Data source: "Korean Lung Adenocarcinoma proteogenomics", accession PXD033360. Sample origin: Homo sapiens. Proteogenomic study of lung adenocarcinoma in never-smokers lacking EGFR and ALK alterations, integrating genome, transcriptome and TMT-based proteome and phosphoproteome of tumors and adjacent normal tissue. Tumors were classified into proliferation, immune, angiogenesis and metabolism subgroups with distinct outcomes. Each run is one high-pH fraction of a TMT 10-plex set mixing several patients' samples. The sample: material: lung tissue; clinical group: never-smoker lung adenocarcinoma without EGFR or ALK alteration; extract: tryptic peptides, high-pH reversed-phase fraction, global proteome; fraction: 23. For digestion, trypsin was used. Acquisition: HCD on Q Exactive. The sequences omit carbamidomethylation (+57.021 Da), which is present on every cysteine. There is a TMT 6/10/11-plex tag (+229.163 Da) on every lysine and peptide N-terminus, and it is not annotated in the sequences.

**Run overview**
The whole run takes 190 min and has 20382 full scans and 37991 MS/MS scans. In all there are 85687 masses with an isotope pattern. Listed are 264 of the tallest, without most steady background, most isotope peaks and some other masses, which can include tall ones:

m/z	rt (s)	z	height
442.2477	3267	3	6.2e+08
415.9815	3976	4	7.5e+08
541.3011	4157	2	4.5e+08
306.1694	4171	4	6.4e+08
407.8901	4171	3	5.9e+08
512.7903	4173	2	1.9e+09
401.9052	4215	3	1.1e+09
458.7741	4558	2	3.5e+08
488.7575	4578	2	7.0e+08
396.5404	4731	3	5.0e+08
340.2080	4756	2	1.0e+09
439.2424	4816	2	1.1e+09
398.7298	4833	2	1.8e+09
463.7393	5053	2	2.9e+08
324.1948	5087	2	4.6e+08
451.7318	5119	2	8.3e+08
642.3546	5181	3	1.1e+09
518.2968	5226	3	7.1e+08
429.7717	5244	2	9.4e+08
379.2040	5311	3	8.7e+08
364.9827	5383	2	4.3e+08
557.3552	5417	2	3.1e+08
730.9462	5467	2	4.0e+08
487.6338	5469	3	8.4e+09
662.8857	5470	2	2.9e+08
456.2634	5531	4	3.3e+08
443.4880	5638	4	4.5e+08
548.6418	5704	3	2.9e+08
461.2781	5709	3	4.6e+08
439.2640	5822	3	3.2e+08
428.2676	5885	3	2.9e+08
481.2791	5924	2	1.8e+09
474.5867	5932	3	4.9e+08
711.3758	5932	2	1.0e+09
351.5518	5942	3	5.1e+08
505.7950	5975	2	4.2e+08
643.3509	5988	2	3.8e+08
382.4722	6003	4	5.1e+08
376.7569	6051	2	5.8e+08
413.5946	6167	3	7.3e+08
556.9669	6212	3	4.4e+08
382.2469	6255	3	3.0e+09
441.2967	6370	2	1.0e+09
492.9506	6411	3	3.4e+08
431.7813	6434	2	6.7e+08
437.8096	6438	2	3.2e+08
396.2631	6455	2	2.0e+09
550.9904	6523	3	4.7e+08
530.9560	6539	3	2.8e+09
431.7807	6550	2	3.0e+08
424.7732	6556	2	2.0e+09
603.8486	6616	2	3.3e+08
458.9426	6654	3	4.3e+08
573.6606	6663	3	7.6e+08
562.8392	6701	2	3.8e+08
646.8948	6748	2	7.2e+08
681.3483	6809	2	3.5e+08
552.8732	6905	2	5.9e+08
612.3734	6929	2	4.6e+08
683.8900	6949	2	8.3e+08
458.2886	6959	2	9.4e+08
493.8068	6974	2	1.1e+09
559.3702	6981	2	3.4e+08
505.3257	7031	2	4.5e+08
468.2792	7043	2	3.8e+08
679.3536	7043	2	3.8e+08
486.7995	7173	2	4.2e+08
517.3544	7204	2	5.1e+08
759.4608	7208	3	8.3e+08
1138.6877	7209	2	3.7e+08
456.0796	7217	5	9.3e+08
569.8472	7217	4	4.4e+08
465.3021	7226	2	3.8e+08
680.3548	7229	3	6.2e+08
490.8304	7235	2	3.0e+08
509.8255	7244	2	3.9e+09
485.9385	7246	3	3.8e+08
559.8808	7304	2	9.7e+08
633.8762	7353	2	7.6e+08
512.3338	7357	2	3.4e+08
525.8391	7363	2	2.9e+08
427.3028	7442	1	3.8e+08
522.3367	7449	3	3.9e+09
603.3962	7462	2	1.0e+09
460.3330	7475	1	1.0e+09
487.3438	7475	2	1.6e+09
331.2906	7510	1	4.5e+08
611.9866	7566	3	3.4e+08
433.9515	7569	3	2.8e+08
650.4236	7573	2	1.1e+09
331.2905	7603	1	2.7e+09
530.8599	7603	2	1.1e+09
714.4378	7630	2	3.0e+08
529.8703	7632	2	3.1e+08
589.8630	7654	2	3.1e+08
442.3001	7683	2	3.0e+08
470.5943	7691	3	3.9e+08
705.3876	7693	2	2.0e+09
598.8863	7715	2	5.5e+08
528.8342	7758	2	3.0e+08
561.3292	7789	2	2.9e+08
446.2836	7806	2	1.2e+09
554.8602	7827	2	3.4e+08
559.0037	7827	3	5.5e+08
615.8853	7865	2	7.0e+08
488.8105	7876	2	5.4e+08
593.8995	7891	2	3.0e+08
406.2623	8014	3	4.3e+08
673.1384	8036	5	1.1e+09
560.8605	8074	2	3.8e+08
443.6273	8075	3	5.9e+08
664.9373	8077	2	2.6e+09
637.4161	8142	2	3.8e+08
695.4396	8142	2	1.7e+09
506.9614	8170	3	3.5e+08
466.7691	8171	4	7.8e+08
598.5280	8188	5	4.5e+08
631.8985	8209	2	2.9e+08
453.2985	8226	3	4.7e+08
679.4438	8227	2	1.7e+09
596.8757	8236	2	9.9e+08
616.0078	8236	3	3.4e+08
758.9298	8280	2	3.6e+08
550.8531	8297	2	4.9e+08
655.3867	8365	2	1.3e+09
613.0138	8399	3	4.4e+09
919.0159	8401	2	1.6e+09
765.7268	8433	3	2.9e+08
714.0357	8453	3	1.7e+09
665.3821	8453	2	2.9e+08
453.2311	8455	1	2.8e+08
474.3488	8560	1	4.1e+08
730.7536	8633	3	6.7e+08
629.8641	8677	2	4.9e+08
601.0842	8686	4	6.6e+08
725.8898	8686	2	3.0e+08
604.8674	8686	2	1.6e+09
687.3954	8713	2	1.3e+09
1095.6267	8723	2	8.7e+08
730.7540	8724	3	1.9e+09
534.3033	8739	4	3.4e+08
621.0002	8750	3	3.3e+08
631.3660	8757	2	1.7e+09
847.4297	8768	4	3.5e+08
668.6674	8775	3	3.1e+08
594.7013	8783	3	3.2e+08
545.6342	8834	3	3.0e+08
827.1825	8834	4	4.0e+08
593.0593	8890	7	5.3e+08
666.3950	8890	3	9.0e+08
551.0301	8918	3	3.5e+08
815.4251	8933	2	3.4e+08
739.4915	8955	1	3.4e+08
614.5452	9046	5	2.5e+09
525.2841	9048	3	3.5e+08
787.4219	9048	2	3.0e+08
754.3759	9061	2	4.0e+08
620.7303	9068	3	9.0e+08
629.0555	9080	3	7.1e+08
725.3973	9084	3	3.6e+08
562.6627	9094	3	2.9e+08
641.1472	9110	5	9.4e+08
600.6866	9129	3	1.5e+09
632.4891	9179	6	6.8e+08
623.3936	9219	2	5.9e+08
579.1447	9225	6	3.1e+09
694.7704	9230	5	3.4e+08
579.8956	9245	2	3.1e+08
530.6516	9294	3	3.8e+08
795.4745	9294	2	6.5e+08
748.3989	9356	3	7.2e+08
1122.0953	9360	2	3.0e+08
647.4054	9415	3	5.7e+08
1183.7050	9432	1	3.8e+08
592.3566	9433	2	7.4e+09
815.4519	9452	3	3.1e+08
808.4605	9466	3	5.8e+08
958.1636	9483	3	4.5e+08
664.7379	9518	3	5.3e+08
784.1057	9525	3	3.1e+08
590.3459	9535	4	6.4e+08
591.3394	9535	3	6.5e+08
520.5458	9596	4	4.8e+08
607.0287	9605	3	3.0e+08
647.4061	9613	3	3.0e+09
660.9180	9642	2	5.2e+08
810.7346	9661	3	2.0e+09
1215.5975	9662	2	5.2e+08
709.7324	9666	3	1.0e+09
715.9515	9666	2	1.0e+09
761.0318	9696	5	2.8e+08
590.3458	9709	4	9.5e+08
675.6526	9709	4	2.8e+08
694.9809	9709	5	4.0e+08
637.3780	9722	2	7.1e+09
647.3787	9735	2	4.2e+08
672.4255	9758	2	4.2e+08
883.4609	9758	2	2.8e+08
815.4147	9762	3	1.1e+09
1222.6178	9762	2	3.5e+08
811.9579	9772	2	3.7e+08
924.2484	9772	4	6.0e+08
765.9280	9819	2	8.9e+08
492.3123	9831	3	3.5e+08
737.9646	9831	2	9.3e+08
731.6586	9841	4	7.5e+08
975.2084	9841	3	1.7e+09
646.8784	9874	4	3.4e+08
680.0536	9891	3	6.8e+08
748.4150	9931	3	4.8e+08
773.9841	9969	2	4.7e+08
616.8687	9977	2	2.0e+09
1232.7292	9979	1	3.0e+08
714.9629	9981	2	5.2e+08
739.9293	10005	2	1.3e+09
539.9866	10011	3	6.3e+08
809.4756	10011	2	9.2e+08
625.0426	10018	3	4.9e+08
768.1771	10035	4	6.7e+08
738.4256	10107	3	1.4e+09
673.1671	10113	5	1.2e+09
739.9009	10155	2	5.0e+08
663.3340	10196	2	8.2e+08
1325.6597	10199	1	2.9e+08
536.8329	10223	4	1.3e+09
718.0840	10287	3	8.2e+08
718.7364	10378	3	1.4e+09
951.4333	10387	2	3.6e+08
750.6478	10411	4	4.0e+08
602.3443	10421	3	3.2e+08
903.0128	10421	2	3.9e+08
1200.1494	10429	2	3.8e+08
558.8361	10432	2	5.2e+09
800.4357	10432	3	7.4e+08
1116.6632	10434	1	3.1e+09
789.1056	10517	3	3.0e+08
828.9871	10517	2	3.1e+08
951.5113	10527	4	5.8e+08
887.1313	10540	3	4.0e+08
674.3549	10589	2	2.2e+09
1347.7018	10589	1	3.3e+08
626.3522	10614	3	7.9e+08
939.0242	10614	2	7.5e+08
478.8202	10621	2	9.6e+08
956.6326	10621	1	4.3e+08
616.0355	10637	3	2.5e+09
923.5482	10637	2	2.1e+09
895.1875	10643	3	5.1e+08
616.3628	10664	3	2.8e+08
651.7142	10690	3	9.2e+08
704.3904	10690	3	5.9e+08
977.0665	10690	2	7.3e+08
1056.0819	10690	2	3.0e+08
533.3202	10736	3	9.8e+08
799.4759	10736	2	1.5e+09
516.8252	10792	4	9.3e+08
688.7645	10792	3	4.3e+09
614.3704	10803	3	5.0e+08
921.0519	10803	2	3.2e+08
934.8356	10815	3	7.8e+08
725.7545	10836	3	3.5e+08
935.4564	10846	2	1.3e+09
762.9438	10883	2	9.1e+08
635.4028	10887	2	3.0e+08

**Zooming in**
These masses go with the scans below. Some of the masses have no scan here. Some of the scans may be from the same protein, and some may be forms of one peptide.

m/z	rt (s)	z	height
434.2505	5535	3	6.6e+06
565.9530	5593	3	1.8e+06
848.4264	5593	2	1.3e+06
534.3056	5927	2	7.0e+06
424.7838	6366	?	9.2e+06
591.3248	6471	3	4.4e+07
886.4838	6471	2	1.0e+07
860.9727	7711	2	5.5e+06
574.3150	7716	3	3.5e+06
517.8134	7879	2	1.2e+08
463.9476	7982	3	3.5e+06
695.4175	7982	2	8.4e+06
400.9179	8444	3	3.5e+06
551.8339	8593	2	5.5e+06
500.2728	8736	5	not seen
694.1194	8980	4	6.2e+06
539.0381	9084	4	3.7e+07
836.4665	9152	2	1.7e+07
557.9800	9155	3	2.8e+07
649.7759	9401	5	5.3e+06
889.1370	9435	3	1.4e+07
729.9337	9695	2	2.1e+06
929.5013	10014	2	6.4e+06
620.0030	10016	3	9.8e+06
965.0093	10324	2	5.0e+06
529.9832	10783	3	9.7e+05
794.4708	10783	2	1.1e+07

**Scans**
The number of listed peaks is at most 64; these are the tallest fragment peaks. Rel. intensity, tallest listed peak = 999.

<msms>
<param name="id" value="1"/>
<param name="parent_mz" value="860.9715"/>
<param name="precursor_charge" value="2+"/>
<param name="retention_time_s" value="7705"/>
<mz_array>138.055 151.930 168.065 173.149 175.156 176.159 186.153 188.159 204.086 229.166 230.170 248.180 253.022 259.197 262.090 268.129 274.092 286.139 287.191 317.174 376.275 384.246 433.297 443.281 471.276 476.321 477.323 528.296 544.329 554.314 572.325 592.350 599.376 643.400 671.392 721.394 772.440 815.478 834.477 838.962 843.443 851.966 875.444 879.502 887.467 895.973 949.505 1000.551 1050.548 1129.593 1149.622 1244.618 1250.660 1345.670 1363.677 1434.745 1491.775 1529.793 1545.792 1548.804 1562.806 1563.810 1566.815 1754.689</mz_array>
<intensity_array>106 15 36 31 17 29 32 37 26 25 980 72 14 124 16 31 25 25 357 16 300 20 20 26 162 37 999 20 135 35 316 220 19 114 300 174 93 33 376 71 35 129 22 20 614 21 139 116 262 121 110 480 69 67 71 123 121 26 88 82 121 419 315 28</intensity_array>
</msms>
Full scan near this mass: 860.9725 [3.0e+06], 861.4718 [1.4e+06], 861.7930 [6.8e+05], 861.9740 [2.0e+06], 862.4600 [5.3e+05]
Leading candidate: GPSTVTDLEDTK
Confidence: 99%
From: AP-2 complex subunit alpha-2 (AP2A2, O94973)
Ion assignments: 230.170: whole tag; 259.197: a(1); 268.129: int PST-H2O; 286.139: int PST; 287.191: b(1); 376.275: y(1); 384.246: b(2); 443.281: a(3); 471.276: b(3); 477.323: y(2); 544.329: a(4); 554.314: b(4)-H2O; 572.325: b(4); 592.350: y(3); 643.400: a(5); 671.392: b(5); 721.394: y(4); 772.440: b(6); 834.477: y(5); 851.966: prec-H2O++; 887.467: b(7); 949.505: y(6); 1000.551: b(8); 1050.548: y(7); 1129.593: b(9); 1149.622: y(8); 1244.618: b(10); 1250.660: y(9); 1345.670: b(11); 1434.745: y(11)

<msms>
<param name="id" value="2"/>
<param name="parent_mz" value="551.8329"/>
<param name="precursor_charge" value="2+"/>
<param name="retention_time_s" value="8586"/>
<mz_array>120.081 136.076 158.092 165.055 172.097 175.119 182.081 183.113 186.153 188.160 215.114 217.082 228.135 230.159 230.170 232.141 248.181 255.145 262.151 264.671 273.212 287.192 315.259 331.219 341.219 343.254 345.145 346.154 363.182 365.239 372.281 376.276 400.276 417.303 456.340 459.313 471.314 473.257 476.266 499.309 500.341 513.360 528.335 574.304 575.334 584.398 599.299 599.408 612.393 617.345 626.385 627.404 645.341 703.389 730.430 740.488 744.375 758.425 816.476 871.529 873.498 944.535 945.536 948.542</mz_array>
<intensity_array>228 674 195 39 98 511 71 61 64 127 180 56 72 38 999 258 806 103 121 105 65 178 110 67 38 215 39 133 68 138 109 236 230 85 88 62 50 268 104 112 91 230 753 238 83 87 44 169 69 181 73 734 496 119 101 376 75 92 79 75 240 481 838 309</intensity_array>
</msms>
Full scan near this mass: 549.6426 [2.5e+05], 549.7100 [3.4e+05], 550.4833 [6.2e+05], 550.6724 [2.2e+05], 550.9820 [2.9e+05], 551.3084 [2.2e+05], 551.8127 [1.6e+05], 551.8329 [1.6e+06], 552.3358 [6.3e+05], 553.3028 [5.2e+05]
Leading candidate: GLQVLMGR
Confidence: 99%
From: Cytoplasmic FMR1-interacting protein 1 (CYFIP1, Q7L576) (or a close relative)
Ion assignments: 158.092: y(1)-NH3; 175.119: y(1); 215.114: y(2)-NH3; 230.170: whole tag; 232.141: y(2); 287.192: b(1); 341.219: int LQV; 346.154: y(3)-NH3; 363.182: y(3); 372.281: a(2); 400.276: b(2); 476.266: y(4); 500.341: a(3); 528.335: b(3); 575.334: y(5); 599.408: a(4); 627.404: b(4); 703.389: y(6); 740.488: b(5); 816.476: y(7); 871.529: b(6)

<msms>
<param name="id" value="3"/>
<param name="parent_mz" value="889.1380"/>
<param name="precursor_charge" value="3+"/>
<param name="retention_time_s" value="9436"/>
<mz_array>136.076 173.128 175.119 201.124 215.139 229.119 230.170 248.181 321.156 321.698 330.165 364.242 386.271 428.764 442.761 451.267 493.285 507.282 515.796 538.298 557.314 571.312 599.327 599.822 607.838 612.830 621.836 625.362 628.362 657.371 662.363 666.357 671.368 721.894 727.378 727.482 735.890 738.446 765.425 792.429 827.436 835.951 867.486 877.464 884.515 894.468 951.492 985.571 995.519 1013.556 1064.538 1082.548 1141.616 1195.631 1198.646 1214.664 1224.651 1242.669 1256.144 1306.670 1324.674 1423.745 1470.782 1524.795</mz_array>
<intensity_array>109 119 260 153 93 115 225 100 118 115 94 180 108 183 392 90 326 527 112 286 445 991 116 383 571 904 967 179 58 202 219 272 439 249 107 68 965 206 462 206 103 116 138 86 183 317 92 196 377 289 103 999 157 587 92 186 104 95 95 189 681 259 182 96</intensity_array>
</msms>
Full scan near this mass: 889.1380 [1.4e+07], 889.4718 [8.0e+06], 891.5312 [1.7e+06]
Leading candidate: RQQLEEQTVELSTEVQSLYR
Confidence: 99%
From: DNA repair protein RAD50 (RAD50, Q92878)
Ion assignments: 136.076: imm Y; 173.128: int TV-CO; 175.119: y(1); 201.124: int TV; 229.119: int VE; 230.170: whole tag; 321.156: y(2)-NH3; 321.698: b(3)++; 330.165: int TVE; 386.271: b(1); 442.761: b(5)++; 451.267: y(3); 507.282: b(6)++; 538.298: y(4); 571.312: b(7)++; 612.830: b(8)-H2O++; 621.836: b(8)++; 625.362: b(3)-NH3; 662.363: b(9)-H2O++; 666.357: y(5); 671.368: b(9)++; 727.378: b(10)-NH3++; 735.890: b(10)++; 738.446: b(4)-NH3; 765.425: y(6); 792.429: b(11)++; 827.436: b(12)-NH3++; 835.951: b(12)++; 867.486: b(5)-NH3; 877.464: b(13)-H2O++; 884.515: b(5); 894.468: y(7); 995.519: y(8); 1013.556: b(6); 1082.548: y(9); 1141.616: b(7); 1195.631: y(10); 1214.664: a(8); 1224.651: b(8)-H2O; 1242.669: b(8); 1306.670: y(11)-H2O; 1324.674: y(11); 1423.745: y(12); 1470.782: b(10); 1524.795: y(13)

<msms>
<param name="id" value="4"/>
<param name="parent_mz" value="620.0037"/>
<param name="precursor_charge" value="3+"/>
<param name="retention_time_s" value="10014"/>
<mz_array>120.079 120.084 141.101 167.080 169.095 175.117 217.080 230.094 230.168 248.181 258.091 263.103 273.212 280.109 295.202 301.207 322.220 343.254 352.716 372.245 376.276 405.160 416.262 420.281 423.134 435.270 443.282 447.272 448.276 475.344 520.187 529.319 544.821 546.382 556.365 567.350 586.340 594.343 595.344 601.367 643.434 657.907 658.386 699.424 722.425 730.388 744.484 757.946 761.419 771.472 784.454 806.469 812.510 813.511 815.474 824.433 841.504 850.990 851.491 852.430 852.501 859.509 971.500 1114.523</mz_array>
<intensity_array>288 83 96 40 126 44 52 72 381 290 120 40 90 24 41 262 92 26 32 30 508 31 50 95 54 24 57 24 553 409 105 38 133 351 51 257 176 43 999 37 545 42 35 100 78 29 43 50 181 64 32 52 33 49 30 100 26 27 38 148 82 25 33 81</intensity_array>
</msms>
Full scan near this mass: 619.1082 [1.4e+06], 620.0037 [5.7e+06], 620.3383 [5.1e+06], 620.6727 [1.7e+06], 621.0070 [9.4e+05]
Leading candidate: AFFPCFDTPAVK
Confidence: 99%
From: Aminopeptidase B (RNPEP, Q9H4A4)
Ion assignments: 120.079: imm F; 141.101: int PA-CO; 169.095: int PA; 217.080: int DT; 230.094: int PC-CO; 230.168: whole tag; 258.091: int PC; 263.103: int FD; 273.212: a(1); 301.207: b(1); 322.220: y(4)++; 376.276: y(1); 405.160: int FPC; 420.281: a(2); 423.134: int CFD; 448.276: b(2); 475.344: y(2); 520.187: int PCFD; 546.382: y(3); 567.350: a(3); 595.344: b(3); 643.434: y(4); 744.484: y(5); 824.433: a(5); 841.504: y(6)-H2O; 852.430: b(5); 859.509: y(6); 1114.523: b(7)

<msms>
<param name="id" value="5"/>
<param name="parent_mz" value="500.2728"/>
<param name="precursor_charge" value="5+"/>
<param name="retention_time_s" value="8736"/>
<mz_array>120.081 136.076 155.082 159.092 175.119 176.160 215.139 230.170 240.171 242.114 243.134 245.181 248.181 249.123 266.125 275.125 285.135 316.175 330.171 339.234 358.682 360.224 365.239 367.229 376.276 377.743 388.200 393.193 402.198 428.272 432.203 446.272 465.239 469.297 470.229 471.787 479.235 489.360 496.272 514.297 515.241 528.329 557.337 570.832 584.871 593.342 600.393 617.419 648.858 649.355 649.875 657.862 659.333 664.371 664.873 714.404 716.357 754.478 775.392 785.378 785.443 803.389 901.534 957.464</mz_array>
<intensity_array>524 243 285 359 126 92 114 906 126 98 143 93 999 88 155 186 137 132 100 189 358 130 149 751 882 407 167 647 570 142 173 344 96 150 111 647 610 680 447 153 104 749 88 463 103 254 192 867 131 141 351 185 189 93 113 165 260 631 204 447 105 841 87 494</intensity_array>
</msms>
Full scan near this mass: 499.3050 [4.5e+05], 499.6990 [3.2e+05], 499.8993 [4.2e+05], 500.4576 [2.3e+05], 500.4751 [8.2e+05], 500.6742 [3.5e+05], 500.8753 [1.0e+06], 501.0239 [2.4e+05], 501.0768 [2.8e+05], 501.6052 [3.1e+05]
Leading candidate: HEYGSPGILEFFHHQLK
Confidence: 99%
From: Cytoplasmic FMR1-interacting protein 1 (CYFIP1, Q7L576) (or a close relative)
Ion assignments: 120.081: imm F; 136.076: imm Y; 155.082: int PG; 215.139: int LE-CO; 230.170: whole tag; 242.114: int GSP; 243.134: int LE; 245.181: y(2)++; 266.125: int HQ; 275.125: int HH; 285.135: int FH; 330.171: b(3)++; 339.234: a(1); 358.682: b(4)++; 367.229: b(1); 376.276: y(1); 377.743: y(4)++; 393.193: b(5)-H2O++; 402.198: b(5)++; 432.203: int FFH; 446.272: y(5)++; 470.229: b(7)-H2O++; 479.235: b(7)++; 489.360: y(2); 496.272: b(2); 514.297: y(10)+++; 593.342: y(7)++; 600.393: y(3)-NH3; 617.419: y(3); 648.858: y(8)-H2O++; 649.355: y(8)-NH3++; 657.862: y(8)++; 659.333: b(3); 714.404: y(9)++; 716.357: b(4); 754.478: y(4); 775.392: a(5); 785.378: b(5)-H2O; 803.389: b(5); 957.464: b(7)

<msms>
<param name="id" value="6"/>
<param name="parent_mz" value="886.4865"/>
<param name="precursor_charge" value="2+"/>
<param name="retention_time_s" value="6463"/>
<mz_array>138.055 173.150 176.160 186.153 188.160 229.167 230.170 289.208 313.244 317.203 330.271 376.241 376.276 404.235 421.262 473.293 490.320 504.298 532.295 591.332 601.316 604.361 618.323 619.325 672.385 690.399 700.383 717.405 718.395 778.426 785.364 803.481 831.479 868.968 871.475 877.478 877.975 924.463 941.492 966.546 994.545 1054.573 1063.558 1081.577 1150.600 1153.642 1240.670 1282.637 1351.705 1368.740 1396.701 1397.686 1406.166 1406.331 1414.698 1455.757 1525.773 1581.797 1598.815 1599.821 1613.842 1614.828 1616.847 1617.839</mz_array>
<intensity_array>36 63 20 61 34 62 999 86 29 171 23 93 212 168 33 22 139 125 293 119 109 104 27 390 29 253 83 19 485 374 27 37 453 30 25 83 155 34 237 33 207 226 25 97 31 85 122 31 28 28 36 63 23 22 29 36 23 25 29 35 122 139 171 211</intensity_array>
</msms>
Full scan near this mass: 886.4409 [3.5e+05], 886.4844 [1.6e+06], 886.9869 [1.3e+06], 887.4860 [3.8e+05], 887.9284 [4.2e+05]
Leading candidate: SSQSVLYSSNNK
Confidence: 99%
From: Immunoglobulin kappa variable 4-1 (IGKV4-1, P06312)
Ion assignments: 230.170: whole tag; 289.208: a(1); 317.203: b(1); 376.241: a(2); 376.276: y(1); 404.235: b(2); 473.293: y(2)-NH3; 490.320: y(2); 504.298: a(3); 532.295: b(3); 591.332: a(4); 601.316: b(4)-H2O; 604.361: y(3); 619.325: b(4); 690.399: a(5); 700.383: b(5)-H2O; 718.395: b(5); 778.426: y(5); 803.481: a(6); 831.479: b(6); 877.478: prec-H2O++; 877.975: prec-NH3++; 924.463: y(6)-NH3; 941.492: y(6); 966.546: a(7); 994.545: b(7); 1054.573: y(7); 1063.558: b(8)-H2O; 1081.577: b(8); 1150.600: b(9)-H2O; 1153.642: y(8); 1240.670: y(9); 1351.705: y(10)-NH3; 1368.740: y(10); 1396.701: b(11); 1455.757: y(11)

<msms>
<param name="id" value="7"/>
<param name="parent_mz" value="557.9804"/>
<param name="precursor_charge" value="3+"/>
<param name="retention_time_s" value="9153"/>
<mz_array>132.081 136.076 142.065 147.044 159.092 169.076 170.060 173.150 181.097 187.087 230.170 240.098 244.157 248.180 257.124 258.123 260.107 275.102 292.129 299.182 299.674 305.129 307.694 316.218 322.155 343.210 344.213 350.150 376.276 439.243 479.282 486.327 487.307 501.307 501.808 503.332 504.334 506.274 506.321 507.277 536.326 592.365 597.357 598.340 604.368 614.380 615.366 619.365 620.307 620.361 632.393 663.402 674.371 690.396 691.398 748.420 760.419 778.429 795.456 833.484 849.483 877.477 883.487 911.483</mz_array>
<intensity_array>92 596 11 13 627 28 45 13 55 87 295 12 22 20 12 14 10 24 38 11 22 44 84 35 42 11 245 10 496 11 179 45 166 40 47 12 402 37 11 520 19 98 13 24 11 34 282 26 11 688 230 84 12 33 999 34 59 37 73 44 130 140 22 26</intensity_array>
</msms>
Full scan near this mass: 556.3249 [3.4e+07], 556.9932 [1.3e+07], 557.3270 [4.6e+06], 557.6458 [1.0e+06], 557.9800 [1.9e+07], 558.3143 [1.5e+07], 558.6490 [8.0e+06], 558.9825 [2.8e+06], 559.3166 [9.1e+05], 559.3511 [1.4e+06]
Leading candidate: NYLAWYQQK
Confidence: 99%
From: Immunoglobulin kappa variable 4-1 (IGKV4-1, P06312) (or a close relative)
Ion assignments: 136.076: imm Y; 159.092: imm W; 230.170: whole tag; 244.157: y(2)-NH3++; 257.124: int QQ; 258.123: int AW; 292.129: int YQ; 316.218: a(1); 322.155: int WY-CO; 344.213: b(1); 350.150: int WY; 376.276: y(1); 479.282: a(2); 486.327: y(2)-H2O; 487.307: y(2)-NH3; 504.334: y(2); 507.277: b(2); 592.365: a(3); 614.380: y(3)-H2O; 615.366: y(3)-NH3; 620.361: b(3); 632.393: y(3); 663.402: a(4); 674.371: b(4)-NH3; 691.398: b(4); 778.429: y(4)-NH3; 795.456: y(4); 849.483: a(5); 877.477: b(5)

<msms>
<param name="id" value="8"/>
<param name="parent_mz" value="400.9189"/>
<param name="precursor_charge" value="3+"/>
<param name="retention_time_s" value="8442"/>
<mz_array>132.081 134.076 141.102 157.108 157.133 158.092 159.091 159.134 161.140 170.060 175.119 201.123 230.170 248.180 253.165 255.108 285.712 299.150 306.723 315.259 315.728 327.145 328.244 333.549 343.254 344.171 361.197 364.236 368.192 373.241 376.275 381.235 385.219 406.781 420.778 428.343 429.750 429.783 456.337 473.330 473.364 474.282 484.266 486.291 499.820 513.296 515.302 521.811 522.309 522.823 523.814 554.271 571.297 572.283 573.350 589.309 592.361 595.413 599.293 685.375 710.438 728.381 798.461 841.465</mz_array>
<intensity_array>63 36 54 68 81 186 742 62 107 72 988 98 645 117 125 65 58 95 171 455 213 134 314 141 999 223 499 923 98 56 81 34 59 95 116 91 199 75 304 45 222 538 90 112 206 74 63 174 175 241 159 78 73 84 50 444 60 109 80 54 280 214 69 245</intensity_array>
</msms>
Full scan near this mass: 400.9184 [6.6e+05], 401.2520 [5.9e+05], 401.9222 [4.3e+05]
Leading candidate: IIRDLWR
Confidence: 99%
From: DNA repair protein RAD50 (RAD50, Q92878)
Ion assignments: 157.108: y(1)-H2O; 158.092: y(1)-NH3; 159.091: imm W; 175.119: y(1); 230.170: whole tag; 306.723: b(3)++; 315.259: a(1); 343.254: b(1); 344.171: y(2)-NH3; 361.197: y(2); 364.236: b(4)++; 385.219: int IRD; 420.778: b(5)++; 428.343: a(2); 429.750: y(6)++; 456.337: b(2); 474.282: y(3); 571.297: y(4)-H2O; 572.283: y(4)-NH3; 589.309: y(4); 595.413: b(3)-NH3; 710.438: b(4)-NH3; 728.381: y(5)-NH3; 841.465: y(6)-NH3

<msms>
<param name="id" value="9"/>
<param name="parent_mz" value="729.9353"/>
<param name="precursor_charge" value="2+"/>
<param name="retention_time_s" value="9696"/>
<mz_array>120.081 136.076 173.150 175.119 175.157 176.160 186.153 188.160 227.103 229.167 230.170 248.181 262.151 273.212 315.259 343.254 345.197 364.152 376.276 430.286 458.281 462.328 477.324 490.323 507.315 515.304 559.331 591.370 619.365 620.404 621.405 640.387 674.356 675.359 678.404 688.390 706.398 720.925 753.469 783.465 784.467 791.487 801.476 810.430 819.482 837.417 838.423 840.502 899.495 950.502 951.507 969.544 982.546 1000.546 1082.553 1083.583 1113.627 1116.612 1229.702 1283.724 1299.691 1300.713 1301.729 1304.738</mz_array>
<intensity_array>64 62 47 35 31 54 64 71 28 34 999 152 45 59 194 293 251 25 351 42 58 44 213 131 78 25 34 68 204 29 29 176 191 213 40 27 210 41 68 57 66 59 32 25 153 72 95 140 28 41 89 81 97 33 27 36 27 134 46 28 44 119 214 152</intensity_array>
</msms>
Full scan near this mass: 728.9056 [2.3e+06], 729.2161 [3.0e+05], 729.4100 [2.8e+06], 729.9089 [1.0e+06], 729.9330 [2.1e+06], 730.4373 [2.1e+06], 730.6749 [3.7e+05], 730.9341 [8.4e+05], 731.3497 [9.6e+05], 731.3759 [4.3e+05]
Leading candidate: LFESLYTK
Confidence: 99%
From: RNA-binding protein 27 (RBM27, Q9P2N5)
Ion assignments: 120.081: imm F; 136.076: imm Y; 230.170: whole tag; 315.259: a(1); 343.254: b(1); 364.152: int FES; 376.276: y(1); 462.328: a(2); 477.324: y(2); 490.323: b(2); 591.370: a(3); 619.365: b(3); 640.387: y(3); 678.404: a(4); 688.390: b(4)-H2O; 706.398: b(4); 720.925: prec-H2O++; 753.469: y(4); 791.487: a(5); 801.476: b(5)-H2O; 819.482: b(5); 840.502: y(5); 969.544: y(6); 982.546: b(6); 1083.583: b(7); 1116.612: y(7)

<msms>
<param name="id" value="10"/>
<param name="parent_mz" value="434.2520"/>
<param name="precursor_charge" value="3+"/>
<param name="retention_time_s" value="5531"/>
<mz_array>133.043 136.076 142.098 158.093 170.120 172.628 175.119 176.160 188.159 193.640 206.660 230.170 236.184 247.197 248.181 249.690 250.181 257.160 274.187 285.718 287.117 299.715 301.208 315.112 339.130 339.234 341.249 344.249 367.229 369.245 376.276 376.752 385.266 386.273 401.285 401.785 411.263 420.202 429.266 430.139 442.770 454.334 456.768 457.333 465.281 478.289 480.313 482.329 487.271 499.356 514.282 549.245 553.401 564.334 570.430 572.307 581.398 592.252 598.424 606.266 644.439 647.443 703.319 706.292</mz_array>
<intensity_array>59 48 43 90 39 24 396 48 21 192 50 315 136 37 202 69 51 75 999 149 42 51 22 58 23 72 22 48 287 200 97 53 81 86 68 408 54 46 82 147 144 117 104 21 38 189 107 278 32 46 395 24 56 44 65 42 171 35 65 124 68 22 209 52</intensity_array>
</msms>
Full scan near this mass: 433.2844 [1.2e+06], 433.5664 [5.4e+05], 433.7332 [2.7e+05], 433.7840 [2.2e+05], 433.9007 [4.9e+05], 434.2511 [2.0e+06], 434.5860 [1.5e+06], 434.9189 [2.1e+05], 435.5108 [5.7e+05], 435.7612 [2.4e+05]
Leading candidate: RLVPGCDVR
Confidence: 99%
From: Hexokinase-2 (HK2, P52789)
Ion assignments: 133.043: imm C(cam); 158.093: y(1)-NH3; 175.119: y(1); 193.640: b(1)++; 230.170: whole tag; 250.181: b(2)++; 257.160: y(2)-NH3; 274.187: y(2); 299.715: b(3)++; 315.112: int PGC; 339.234: b(4)-H2O++; 376.752: b(5)++; 386.273: b(1); 430.139: int PGCD; 456.768: b(6)++; 482.329: b(2)-NH3; 499.356: b(2); 514.282: b(7)++; 549.245: y(4); 570.430: a(3); 581.398: b(3)-NH3; 598.424: b(3); 606.266: y(5); 703.319: y(6)

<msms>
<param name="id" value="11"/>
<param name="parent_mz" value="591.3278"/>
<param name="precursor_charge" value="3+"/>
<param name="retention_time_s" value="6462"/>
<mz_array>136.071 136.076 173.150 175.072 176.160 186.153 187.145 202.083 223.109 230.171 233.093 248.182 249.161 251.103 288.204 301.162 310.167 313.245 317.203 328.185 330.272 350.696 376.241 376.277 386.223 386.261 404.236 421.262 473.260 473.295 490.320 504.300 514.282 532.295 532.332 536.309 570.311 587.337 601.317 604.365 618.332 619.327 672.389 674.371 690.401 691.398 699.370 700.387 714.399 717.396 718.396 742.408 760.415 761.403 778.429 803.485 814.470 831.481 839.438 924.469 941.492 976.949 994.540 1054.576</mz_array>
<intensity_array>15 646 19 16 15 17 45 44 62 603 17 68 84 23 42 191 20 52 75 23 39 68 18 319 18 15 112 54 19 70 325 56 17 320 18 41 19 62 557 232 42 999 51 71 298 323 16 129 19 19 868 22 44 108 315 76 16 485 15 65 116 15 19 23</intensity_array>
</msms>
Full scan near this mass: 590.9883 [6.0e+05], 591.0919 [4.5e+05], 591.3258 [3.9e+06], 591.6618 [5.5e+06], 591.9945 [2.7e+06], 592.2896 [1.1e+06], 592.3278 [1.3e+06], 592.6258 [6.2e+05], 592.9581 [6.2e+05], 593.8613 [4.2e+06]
Same neutral mass as scan 6, at another charge and at about the same time. Shared peaks include that scan's b(6), b(7), y(1), y(2), y(3), y(5), y(6) and y(7).
Leading candidate: SSQSVLYSSNNK
Confidence: 90%
From: Immunoglobulin kappa variable 4-1 (IGKV4-1, P06312)
Ion assignments: 136.076: imm Y; 175.072: int SS; 202.083: int SN; 223.109: int YS-CO; 230.171: whole tag; 233.093: int YS-H2O; 251.103: int YS; 317.203: b(1); 376.241: a(2); 376.277: y(1); 386.223: b(2)-H2O; 404.236: b(2); 473.295: y(2)-NH3; 490.320: y(2); 504.300: a(3); 514.282: b(3)-H2O; 532.295: b(3); 587.337: y(3)-NH3; 601.317: b(4)-H2O; 604.365: y(3); 619.327: b(4); 674.371: y(4)-NH3; 690.401: a(5); 691.398: y(4); 700.387: b(5)-H2O; 718.396: b(5); 760.415: y(5)-H2O; 761.403: y(5)-NH3; 778.429: y(5); 803.485: a(6); 831.481: b(6); 924.469: y(6)-NH3; 941.492: y(6); 994.540: b(7); 1054.576: y(7)

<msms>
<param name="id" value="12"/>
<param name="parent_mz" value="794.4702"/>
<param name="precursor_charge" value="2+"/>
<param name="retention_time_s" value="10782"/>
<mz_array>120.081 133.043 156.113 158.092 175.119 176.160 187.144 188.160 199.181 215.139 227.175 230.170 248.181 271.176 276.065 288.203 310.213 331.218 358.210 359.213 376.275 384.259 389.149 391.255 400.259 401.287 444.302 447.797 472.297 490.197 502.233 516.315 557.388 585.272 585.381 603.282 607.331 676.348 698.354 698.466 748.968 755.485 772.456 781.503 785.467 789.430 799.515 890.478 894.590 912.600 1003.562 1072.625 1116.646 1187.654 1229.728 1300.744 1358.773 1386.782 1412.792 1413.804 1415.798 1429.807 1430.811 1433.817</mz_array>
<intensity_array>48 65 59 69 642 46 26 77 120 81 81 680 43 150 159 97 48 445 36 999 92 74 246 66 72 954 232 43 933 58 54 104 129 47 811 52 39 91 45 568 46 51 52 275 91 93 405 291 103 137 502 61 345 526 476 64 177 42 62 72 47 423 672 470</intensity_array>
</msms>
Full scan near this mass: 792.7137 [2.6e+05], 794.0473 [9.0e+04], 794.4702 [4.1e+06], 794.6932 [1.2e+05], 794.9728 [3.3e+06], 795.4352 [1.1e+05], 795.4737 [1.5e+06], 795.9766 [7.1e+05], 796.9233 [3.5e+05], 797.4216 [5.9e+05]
Leading candidate: ELILTLCDLIR
Confidence: 99%
From: Enoyl-[acyl-carrier-protein] reductase, mitochondrial (MECR, Q9BV79)
Ion assignments: 133.043: imm C(cam); 158.092: y(1)-NH3; 175.119: y(1); 187.144: int LT-CO; 199.181: int LI-CO; 215.139: int LT; 227.175: int LI; 230.170: whole tag; 271.176: y(2)-NH3; 276.065: int CD; 288.203: y(2); 331.218: a(1); 359.213: b(1); 384.259: y(3)-NH3; 389.149: int LCD; 401.287: y(3); 444.302: a(2); 472.297: b(2); 490.197: int TLCD; 502.233: int LCDL; 516.315: y(4); 557.388: a(3); 585.381: b(3); 676.348: y(5); 698.466: b(4); 781.503: b(5)-H2O; 785.467: prec-H2O++; 789.430: y(6); 799.515: b(5); 890.478: y(7); 894.590: b(6)-H2O; 912.600: b(6); 1003.562: y(8); 1072.625: b(7); 1116.646: y(9); 1187.654: b(8); 1229.728: y(10); 1300.744: b(9)

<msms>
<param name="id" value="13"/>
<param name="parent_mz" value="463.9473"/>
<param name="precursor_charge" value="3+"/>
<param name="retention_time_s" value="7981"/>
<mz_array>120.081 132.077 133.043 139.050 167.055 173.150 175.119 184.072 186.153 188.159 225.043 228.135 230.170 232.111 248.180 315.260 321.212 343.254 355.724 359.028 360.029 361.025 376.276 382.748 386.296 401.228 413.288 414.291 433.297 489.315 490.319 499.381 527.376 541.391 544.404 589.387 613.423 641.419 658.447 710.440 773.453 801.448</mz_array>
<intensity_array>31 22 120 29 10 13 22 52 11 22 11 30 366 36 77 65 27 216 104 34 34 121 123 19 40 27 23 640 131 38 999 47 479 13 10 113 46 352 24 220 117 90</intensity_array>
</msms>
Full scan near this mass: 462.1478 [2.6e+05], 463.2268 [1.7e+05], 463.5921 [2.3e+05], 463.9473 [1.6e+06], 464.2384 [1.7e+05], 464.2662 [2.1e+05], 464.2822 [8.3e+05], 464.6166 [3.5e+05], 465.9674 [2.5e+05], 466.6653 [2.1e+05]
Leading candidate: LALNCVGGK
Confidence: 99%
From: Enoyl-[acyl-carrier-protein] reductase, mitochondrial (MECR, Q9BV79)
Ion assignments: 133.043: imm C(cam); 228.135: int LN; 230.170: whole tag; 315.260: a(1); 343.254: b(1); 376.276: y(1); 386.296: a(2); 414.291: b(2); 433.297: y(2); 490.319: y(3); 499.381: a(3); 527.376: b(3); 589.387: y(4); 613.423: a(4); 641.419: b(4); 773.453: a(5); 801.448: b(5)

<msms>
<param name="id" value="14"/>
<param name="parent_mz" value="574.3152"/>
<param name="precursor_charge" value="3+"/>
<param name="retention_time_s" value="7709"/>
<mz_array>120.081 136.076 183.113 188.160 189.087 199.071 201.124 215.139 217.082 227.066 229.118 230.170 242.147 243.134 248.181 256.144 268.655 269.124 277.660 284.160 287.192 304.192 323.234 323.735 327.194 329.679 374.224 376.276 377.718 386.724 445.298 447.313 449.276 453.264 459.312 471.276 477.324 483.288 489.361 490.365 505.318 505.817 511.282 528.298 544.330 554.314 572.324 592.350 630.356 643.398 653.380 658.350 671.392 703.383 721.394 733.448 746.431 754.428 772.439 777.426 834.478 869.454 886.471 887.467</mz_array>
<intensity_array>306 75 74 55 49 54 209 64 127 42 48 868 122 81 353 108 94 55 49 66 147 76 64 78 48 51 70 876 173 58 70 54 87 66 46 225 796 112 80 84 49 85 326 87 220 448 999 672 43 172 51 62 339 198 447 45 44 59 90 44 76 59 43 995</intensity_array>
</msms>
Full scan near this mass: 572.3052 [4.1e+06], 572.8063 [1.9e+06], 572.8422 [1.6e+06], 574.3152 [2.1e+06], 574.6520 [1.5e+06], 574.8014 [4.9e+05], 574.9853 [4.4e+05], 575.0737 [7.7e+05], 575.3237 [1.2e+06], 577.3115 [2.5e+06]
The same neutral mass as scan 1, at another charge and at about the same time. The peaks in common include that scan's b(5), b(6), b(7), y(1), y(2), y(3), y(4) and y(5).
Leading candidate: GPSTVTDLEDTK
Confidence: 99%
From: AP-2 complex subunit alpha-2 (AP2A2, O94973)
Ion assignments: 183.113: int TV-H2O; 189.087: int ST; 199.071: int TD-H2O; 201.124: int TV; 215.139: int LE-CO; 217.082: int TD; 229.118: int DL; 230.170: whole tag; 243.134: int LE; 287.192: b(1); 376.276: y(1); 453.264: b(3)-H2O; 459.312: y(2)-H2O; 471.276: b(3); 477.324: y(2); 544.330: a(4); 554.314: b(4)-H2O; 572.324: b(4); 592.350: y(3); 643.398: a(5); 653.380: b(5)-H2O; 671.392: b(5); 703.383: y(4)-H2O; 721.394: y(4); 754.428: b(6)-H2O; 772.439: b(6); 834.478: y(5); 869.454: b(7)-H2O; 887.467: b(7)

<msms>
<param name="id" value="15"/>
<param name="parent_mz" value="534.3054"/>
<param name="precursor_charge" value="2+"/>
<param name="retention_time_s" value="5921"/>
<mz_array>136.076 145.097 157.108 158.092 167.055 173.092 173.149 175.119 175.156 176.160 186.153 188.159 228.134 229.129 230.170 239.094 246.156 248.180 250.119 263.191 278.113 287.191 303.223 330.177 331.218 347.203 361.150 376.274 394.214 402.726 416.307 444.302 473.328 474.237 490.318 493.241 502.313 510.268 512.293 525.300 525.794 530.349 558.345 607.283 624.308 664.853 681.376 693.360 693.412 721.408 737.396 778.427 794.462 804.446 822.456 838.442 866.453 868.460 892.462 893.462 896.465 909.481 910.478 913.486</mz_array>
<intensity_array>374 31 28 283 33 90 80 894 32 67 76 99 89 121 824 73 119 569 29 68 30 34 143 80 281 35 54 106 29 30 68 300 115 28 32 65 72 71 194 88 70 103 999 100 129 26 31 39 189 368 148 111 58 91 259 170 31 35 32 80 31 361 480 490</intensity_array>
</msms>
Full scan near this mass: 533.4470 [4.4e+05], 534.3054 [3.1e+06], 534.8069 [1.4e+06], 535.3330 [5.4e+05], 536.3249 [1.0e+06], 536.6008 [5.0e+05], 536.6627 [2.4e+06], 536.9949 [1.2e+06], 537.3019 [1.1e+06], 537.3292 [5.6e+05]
Leading candidate: TLNYTAR
Confidence: 99%
From: DNA-directed RNA polymerase II subunit RPB4 (POLR2D, O15514)
Ion assignments: 136.076: imm Y; 145.097: int TA-CO; 157.108: y(1)-H2O; 158.092: y(1)-NH3; 173.092: int TA; 175.119: y(1); 228.134: int LN; 229.129: y(2)-NH3; 230.170: whole tag; 246.156: y(2); 250.119: int NY-CO; 278.113: int NY; 303.223: a(1); 330.177: y(3)-NH3; 331.218: b(1); 347.203: y(3); 416.307: a(2); 444.302: b(2); 493.241: y(4)-NH3; 510.268: y(4); 525.300: prec-H2O++; 525.794: prec-NH3++; 530.349: a(3); 558.345: b(3); 607.283: y(5)-NH3; 624.308: y(5); 693.412: a(4); 721.408: b(4); 737.396: y(6); 794.462: a(5); 804.446: b(5)-H2O; 822.456: b(5)

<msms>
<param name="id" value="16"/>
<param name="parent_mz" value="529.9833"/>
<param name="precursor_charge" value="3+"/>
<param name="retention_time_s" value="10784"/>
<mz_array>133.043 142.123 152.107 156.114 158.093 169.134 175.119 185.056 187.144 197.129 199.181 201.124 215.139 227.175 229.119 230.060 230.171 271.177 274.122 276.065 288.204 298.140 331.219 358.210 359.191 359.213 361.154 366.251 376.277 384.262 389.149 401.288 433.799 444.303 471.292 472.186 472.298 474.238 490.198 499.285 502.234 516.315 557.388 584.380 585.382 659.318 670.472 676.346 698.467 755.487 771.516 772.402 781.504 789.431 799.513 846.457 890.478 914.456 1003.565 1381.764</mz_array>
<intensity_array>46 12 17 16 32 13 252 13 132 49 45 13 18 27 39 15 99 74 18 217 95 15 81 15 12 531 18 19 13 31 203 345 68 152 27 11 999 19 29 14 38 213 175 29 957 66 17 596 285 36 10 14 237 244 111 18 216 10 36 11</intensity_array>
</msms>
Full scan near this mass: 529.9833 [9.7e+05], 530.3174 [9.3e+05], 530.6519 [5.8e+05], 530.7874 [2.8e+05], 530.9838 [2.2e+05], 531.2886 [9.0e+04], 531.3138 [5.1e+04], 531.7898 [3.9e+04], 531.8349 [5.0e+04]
The same neutral mass as scan 12, at another charge and at about the same time. The peaks in common include scan 12's y(1), y(2), y(3), y(4), y(5), y(6), y(7) and y(8).
Leading candidate: ELILTLCDLIR
Confidence: 99%
From: Enoyl-[acyl-carrier-protein] reductase, mitochondrial (MECR, Q9BV79)
Ion assignments: 133.043: imm C(cam); 158.093: y(1)-NH3; 175.119: y(1); 187.144: int LT-CO; 197.129: int LT-H2O; 199.181: int LI-CO; 201.124: int DL-CO; 215.139: int LT; 227.175: int LI; 229.119: int DL; 230.171: whole tag; 271.177: y(2)-NH3; 274.122: int LC; 276.065: int CD; 288.204: y(2); 331.219: a(1); 359.213: b(1); 384.262: y(3)-NH3; 389.149: int LCD; 401.288: y(3); 444.303: a(2); 472.298: b(2); 490.198: int TLCD; 499.285: y(4)-NH3; 502.234: int LCDL; 516.315: y(4); 557.388: a(3); 585.382: b(3); 659.318: y(5)-NH3; 670.472: a(4); 676.346: y(5); 698.467: b(4); 771.516: a(5); 772.402: y(6)-NH3; 781.504: b(5)-H2O; 789.431: y(6); 799.513: b(5); 890.478: y(7); 1003.565: y(8)

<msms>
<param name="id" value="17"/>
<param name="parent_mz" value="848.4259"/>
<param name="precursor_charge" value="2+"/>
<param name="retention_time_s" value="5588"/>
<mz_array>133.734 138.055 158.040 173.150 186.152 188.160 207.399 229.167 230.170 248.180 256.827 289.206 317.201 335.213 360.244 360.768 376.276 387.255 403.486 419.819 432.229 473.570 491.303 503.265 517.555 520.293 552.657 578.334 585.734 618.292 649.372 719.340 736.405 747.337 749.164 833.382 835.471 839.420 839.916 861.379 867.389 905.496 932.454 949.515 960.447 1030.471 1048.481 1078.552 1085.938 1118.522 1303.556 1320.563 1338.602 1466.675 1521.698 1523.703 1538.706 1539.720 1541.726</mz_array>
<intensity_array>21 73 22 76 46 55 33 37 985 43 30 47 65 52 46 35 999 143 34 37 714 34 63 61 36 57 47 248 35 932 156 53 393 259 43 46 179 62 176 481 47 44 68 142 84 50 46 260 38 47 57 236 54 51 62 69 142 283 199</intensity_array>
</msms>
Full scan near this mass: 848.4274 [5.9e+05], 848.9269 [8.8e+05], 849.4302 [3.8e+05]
Leading candidate: SDADENVSASDK
Confidence: 99%
From: DNA repair protein RAD50 (RAD50, Q92878)
Ion assignments: 230.170: whole tag; 289.206: a(1); 317.201: b(1); 376.276: y(1); 432.229: b(2); 491.303: y(2); 503.265: b(3); 578.334: y(3); 618.292: b(4); 649.372: y(4); 719.340: a(5); 736.405: y(5); 747.337: b(5); 833.382: a(6); 835.471: y(6); 839.420: prec-H2O++; 839.916: prec-NH3++; 861.379: b(6); 932.454: a(7); 949.515: y(7); 960.447: b(7); 1078.552: y(8); 1118.522: b(9); 1303.556: b(11)-NH3; 1320.563: b(11)

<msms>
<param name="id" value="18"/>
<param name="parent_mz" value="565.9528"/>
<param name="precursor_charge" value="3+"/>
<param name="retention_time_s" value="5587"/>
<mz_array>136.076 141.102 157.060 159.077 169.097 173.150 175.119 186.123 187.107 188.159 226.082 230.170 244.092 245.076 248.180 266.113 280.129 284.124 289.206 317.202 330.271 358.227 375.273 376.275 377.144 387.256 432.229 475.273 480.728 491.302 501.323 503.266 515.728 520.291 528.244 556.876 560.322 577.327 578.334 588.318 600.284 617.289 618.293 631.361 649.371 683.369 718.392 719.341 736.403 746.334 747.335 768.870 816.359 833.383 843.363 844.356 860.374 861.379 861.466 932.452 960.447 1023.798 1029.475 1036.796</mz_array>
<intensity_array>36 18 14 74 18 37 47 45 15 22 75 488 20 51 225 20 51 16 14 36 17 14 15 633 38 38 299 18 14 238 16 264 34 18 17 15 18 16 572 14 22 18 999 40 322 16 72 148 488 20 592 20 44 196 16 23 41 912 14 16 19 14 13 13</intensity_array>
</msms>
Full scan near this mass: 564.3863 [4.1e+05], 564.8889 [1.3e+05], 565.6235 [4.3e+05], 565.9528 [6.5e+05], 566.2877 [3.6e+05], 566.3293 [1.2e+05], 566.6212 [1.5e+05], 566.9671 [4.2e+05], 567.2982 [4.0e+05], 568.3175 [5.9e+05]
Same neutral mass as scan 17, at another charge and at about the same time. The peaks in common include that scan's b(5), b(6), b(7), y(1), y(2), y(3), y(4) and y(5).
Leading candidate: SDADENVSASDK
Confidence: 99%
From: DNA repair protein RAD50 (RAD50, Q92878)
Ion assignments: 159.077: int SA; 169.097: int VS-H2O; 187.107: int VS; 226.082: int EN-H2O; 230.170: whole tag; 244.092: int EN; 245.076: int DE; 289.206: a(1); 317.202: b(1); 376.275: y(1); 432.229: b(2); 475.273: a(3); 491.302: y(2); 503.266: b(3); 560.322: y(3)-H2O; 578.334: y(3); 600.284: b(4)-H2O; 618.293: b(4); 631.361: y(4)-H2O; 649.371: y(4); 718.392: y(5)-H2O; 719.341: a(5); 736.403: y(5); 747.335: b(5); 833.383: a(6); 843.363: b(6)-H2O; 844.356: b(6)-NH3; 861.379: b(6); 932.452: a(7); 960.447: b(7); 1029.475: b(8)-H2O

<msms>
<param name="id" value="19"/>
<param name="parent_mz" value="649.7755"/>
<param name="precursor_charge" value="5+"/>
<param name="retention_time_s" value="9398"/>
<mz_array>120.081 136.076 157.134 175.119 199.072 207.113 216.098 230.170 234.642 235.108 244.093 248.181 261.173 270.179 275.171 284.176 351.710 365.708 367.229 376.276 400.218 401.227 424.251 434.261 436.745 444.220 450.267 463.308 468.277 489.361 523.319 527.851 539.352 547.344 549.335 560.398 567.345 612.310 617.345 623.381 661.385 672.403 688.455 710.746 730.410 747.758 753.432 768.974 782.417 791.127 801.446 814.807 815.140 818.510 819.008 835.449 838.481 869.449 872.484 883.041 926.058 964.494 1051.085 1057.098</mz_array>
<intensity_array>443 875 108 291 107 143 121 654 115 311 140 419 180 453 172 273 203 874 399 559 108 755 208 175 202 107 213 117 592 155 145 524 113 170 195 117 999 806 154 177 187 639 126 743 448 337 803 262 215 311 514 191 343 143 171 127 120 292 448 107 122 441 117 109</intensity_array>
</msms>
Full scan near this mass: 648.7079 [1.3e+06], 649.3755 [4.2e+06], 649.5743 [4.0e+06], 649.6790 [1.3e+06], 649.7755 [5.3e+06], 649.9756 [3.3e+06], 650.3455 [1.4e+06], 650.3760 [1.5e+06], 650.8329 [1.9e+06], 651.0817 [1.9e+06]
Leading candidate: HTVYAALQDFSQVTLREPLRQAIK with an M+2 precursor
Confidence: 98%
From: Cytoplasmic FMR1-interacting protein 1 (CYFIP1, Q7L576)
Ion assignments: 120.081: imm F; 136.076: imm Y; 207.113: int YA-CO; 216.098: int SQ; 230.170: whole tag; 234.642: b(2)++; 235.108: int YA; 244.093: int QD; 275.171: b(3)-H2O++; 284.176: b(3)++; 365.708: b(4)++; 367.229: b(1); 376.276: y(1); 401.227: b(5)++; 436.745: b(6)++; 450.267: b(2)-H2O; 468.277: b(2); 489.361: y(2); 527.851: y(7)++; 539.352: a(3); 549.335: b(3)-H2O; 560.398: y(3); 567.345: b(3); 623.381: y(14)+++; 672.403: y(15)+++; 688.455: y(4); 710.746: y(16)+++; 730.410: b(4); 753.432: y(17)+++; 768.974: y(11)-NH3++; 791.127: y(18)+++; 801.446: b(5); 814.807: y(19)+++; 815.140: y(19)+++ isotope; 818.510: y(12)-NH3++; 819.008: y(12)-NH3++ isotope; 838.481: y(20)+++; 872.484: b(6); 926.058: y(14)-NH3++; 1057.098: y(16)-NH3++

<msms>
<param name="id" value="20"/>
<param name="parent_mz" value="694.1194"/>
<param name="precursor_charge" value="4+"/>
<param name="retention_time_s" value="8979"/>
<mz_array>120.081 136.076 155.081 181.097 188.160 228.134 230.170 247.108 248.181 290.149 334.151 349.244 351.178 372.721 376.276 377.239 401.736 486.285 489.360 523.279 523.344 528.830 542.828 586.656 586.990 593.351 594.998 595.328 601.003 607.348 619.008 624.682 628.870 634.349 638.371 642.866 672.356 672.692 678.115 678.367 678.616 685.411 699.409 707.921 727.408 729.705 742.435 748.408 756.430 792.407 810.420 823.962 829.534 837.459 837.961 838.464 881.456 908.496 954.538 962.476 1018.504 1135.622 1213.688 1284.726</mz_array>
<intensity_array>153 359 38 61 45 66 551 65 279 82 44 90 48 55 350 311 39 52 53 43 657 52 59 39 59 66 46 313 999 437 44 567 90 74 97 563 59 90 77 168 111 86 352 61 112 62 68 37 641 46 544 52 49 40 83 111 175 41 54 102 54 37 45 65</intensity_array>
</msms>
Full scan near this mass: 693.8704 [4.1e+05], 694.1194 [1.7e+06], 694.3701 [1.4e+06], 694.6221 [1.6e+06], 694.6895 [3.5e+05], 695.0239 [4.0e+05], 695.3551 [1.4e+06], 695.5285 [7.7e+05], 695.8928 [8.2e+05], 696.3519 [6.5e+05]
Leading candidate: FPNRLNLEAINYM[Oxidation]AADGDFK
Confidence: 90%
From: Galectin-1 (LGALS1, P09382)
Ion assignments: 120.081: imm F; 136.076: imm Y; 228.134: int LN; 230.170: whole tag; 349.244: a(1); 372.721: b(4)++; 376.276: y(1); 377.239: b(1); 486.285: b(6)++; 523.344: y(2); 542.828: b(7)++; 595.328: int PNRLN; 607.348: b(8)++; 634.349: b(9)-NH3++; 638.371: y(3); 642.866: b(9)++; 678.115: prec-CH4SO++++; 678.367: y(4)-NH3; 699.409: b(10)++; 727.408: b(4)-NH3; 756.430: b(11)++; 792.407: y(5)-H2O; 810.420: y(5); 837.961: b(12)++; 838.464: b(12)++ isotope; 881.456: y(6); 954.538: b(6)-NH3; 1213.688: b(8); 1284.726: b(9)

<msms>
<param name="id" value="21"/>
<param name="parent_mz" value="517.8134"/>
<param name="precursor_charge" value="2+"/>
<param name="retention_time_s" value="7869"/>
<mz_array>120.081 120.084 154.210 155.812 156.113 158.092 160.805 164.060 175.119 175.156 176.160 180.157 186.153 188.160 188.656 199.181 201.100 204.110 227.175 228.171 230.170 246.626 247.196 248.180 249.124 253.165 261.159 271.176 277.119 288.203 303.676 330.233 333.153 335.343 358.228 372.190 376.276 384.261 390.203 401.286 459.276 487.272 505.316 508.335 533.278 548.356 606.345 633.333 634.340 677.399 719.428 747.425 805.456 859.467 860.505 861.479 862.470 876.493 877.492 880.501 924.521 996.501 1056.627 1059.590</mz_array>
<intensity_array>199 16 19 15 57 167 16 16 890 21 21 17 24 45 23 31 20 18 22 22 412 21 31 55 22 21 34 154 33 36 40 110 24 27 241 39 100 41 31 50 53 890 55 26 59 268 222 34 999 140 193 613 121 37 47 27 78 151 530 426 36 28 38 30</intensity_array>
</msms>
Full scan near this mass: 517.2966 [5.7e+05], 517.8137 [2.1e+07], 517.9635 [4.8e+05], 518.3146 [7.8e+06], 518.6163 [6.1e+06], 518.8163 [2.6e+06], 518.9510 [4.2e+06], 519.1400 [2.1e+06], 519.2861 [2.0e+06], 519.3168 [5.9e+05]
Leading candidate: GAEFLLR
Confidence: 98%
From: Voltage-dependent calcium channel gamma-6 subunit (CACNG6, Q9BXT2)
Ion assignments: 120.081: imm F; 158.092: y(1)-NH3; 175.119: y(1); 199.181: int LL-CO; 227.175: int LL; 230.170: whole tag; 249.124: int EF-CO; 261.159: int FL; 271.176: y(2)-NH3; 277.119: int EF; 288.203: y(2); 330.233: a(2); 358.228: b(2); 372.190: int EFL-H2O; 384.261: y(3)-NH3; 390.203: int EFL; 401.286: y(3); 459.276: a(3); 487.272: b(3); 548.356: y(4); 606.345: a(4); 634.340: b(4); 677.399: y(5); 719.428: a(5); 747.425: b(5); 860.505: b(6)

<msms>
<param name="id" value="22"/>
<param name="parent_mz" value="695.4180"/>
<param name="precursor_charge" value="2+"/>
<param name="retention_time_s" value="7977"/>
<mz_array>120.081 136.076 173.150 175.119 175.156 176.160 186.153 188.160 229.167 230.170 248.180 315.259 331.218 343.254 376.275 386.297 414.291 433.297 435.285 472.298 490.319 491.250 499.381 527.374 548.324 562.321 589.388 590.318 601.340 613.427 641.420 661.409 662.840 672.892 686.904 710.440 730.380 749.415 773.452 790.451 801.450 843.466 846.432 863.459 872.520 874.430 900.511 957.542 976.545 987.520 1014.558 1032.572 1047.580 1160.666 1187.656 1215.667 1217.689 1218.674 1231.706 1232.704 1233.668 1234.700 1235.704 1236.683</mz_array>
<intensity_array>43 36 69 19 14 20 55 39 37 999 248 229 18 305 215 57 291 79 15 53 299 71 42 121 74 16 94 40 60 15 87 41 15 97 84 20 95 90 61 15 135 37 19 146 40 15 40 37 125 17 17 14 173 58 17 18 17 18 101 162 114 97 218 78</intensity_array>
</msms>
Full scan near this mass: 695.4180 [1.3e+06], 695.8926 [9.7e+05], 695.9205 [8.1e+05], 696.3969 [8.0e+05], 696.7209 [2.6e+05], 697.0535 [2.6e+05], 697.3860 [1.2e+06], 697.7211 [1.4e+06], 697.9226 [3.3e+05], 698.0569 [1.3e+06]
The same neutral mass as scan 13, at another charge and at about the same time. Shared peaks include scan 13's b(2), b(3), b(4), b(5), y(1), y(2), y(3) and y(4).
Leading candidate: LALNCVGGK
Confidence: 99%
From: Enoyl-[acyl-carrier-protein] reductase, mitochondrial (MECR, Q9BV79)
Ion assignments: 230.170: whole tag; 315.259: a(1); 343.254: b(1); 376.275: y(1); 386.297: a(2); 414.291: b(2); 433.297: y(2); 490.319: y(3); 499.381: a(3); 527.374: b(3); 589.388: y(4); 613.427: a(4); 641.420: b(4); 686.904: prec-NH3++; 749.415: y(5); 773.452: a(5); 801.450: b(5); 846.432: y(6)-NH3; 863.459: y(6); 872.520: a(6); 900.511: b(6); 957.542: b(7); 976.545: y(7); 1014.558: b(8); 1047.580: y(8)

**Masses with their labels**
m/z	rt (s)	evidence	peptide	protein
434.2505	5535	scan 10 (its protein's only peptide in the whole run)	RLVPGCDVR	HK2 (rests on one peptide)
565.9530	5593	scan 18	SDADENVSASDK	RAD50
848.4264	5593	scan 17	SDADENVSASDK	RAD50
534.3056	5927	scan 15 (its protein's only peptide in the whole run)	TLNYTAR	POLR2D (rests on one peptide)
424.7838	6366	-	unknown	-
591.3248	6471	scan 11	SSQSVLYSSNNK	IGKV4-1
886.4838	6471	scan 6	SSQSVLYSSNNK	IGKV4-1
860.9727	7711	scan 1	GPSTVTDLEDTK	AP2A2
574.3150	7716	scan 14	GPSTVTDLEDTK	AP2A2
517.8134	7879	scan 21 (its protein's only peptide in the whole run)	GAEFLLR	CACNG6 (rests on one peptide)
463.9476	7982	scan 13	LALNCVGGK	MECR
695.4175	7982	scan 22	LALNCVGGK	MECR
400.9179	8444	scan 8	IIRDLWR	RAD50
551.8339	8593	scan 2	GLQVLMGR	CYFIP1 (or a close relative)
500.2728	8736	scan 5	HEYGSPGILEFFHHQLK	CYFIP1 (or a close relative)
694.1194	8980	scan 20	FPNRLNLEAINYM[Oxidation]AADGDFK	LGALS1
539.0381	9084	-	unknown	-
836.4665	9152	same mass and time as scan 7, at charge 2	NYLAWYQQK	IGKV4-1 (or a close relative)
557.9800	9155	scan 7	NYLAWYQQK	IGKV4-1 (or a close relative)
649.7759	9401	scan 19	HTVYAALQDFSQVTLREPLRQAIK with an M+2 precursor	CYFIP1
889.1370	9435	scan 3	RQQLEEQTVELSTEVQSLYR	RAD50
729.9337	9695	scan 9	LFESLYTK	RBM27
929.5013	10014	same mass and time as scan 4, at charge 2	AFFPCFDTPAVK	RNPEP
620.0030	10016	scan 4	AFFPCFDTPAVK	RNPEP
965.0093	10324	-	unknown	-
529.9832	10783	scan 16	ELILTLCDLIR	MECR
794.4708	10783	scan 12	ELILTLCDLIR	MECR

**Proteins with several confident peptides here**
- Scans 2, 5 and 19: 3 peptides of Cytoplasmic FMR1-interacting protein 1 (CYFIP1, Q7L576). These scans cover residues 460-467, 478-501 and 965-981 of its 1253 residues. 2 of the peptides could also come from a close relative.
- Scans 3, 8, 17 and 18: 3 peptides of DNA repair protein RAD50 (RAD50, Q92878). These scans cover residues 884-903, 1146-1152 and 1167-1178 of its 1312 residues.
- Scans 6, 7 and 11: 2 peptides of Immunoglobulin kappa variable 4-1 (IGKV4-1, P06312). These scans cover residues 45-65 of its 121 residues. 1 of the peptides could also come from a close relative.
- Scans 12, 13, 16 and 22: 2 peptides of Enoyl-[acyl-carrier-protein] reductase, mitochondrial (MECR, Q9BV79). These scans cover residues 259-267 and 326-336 of its 373 residues.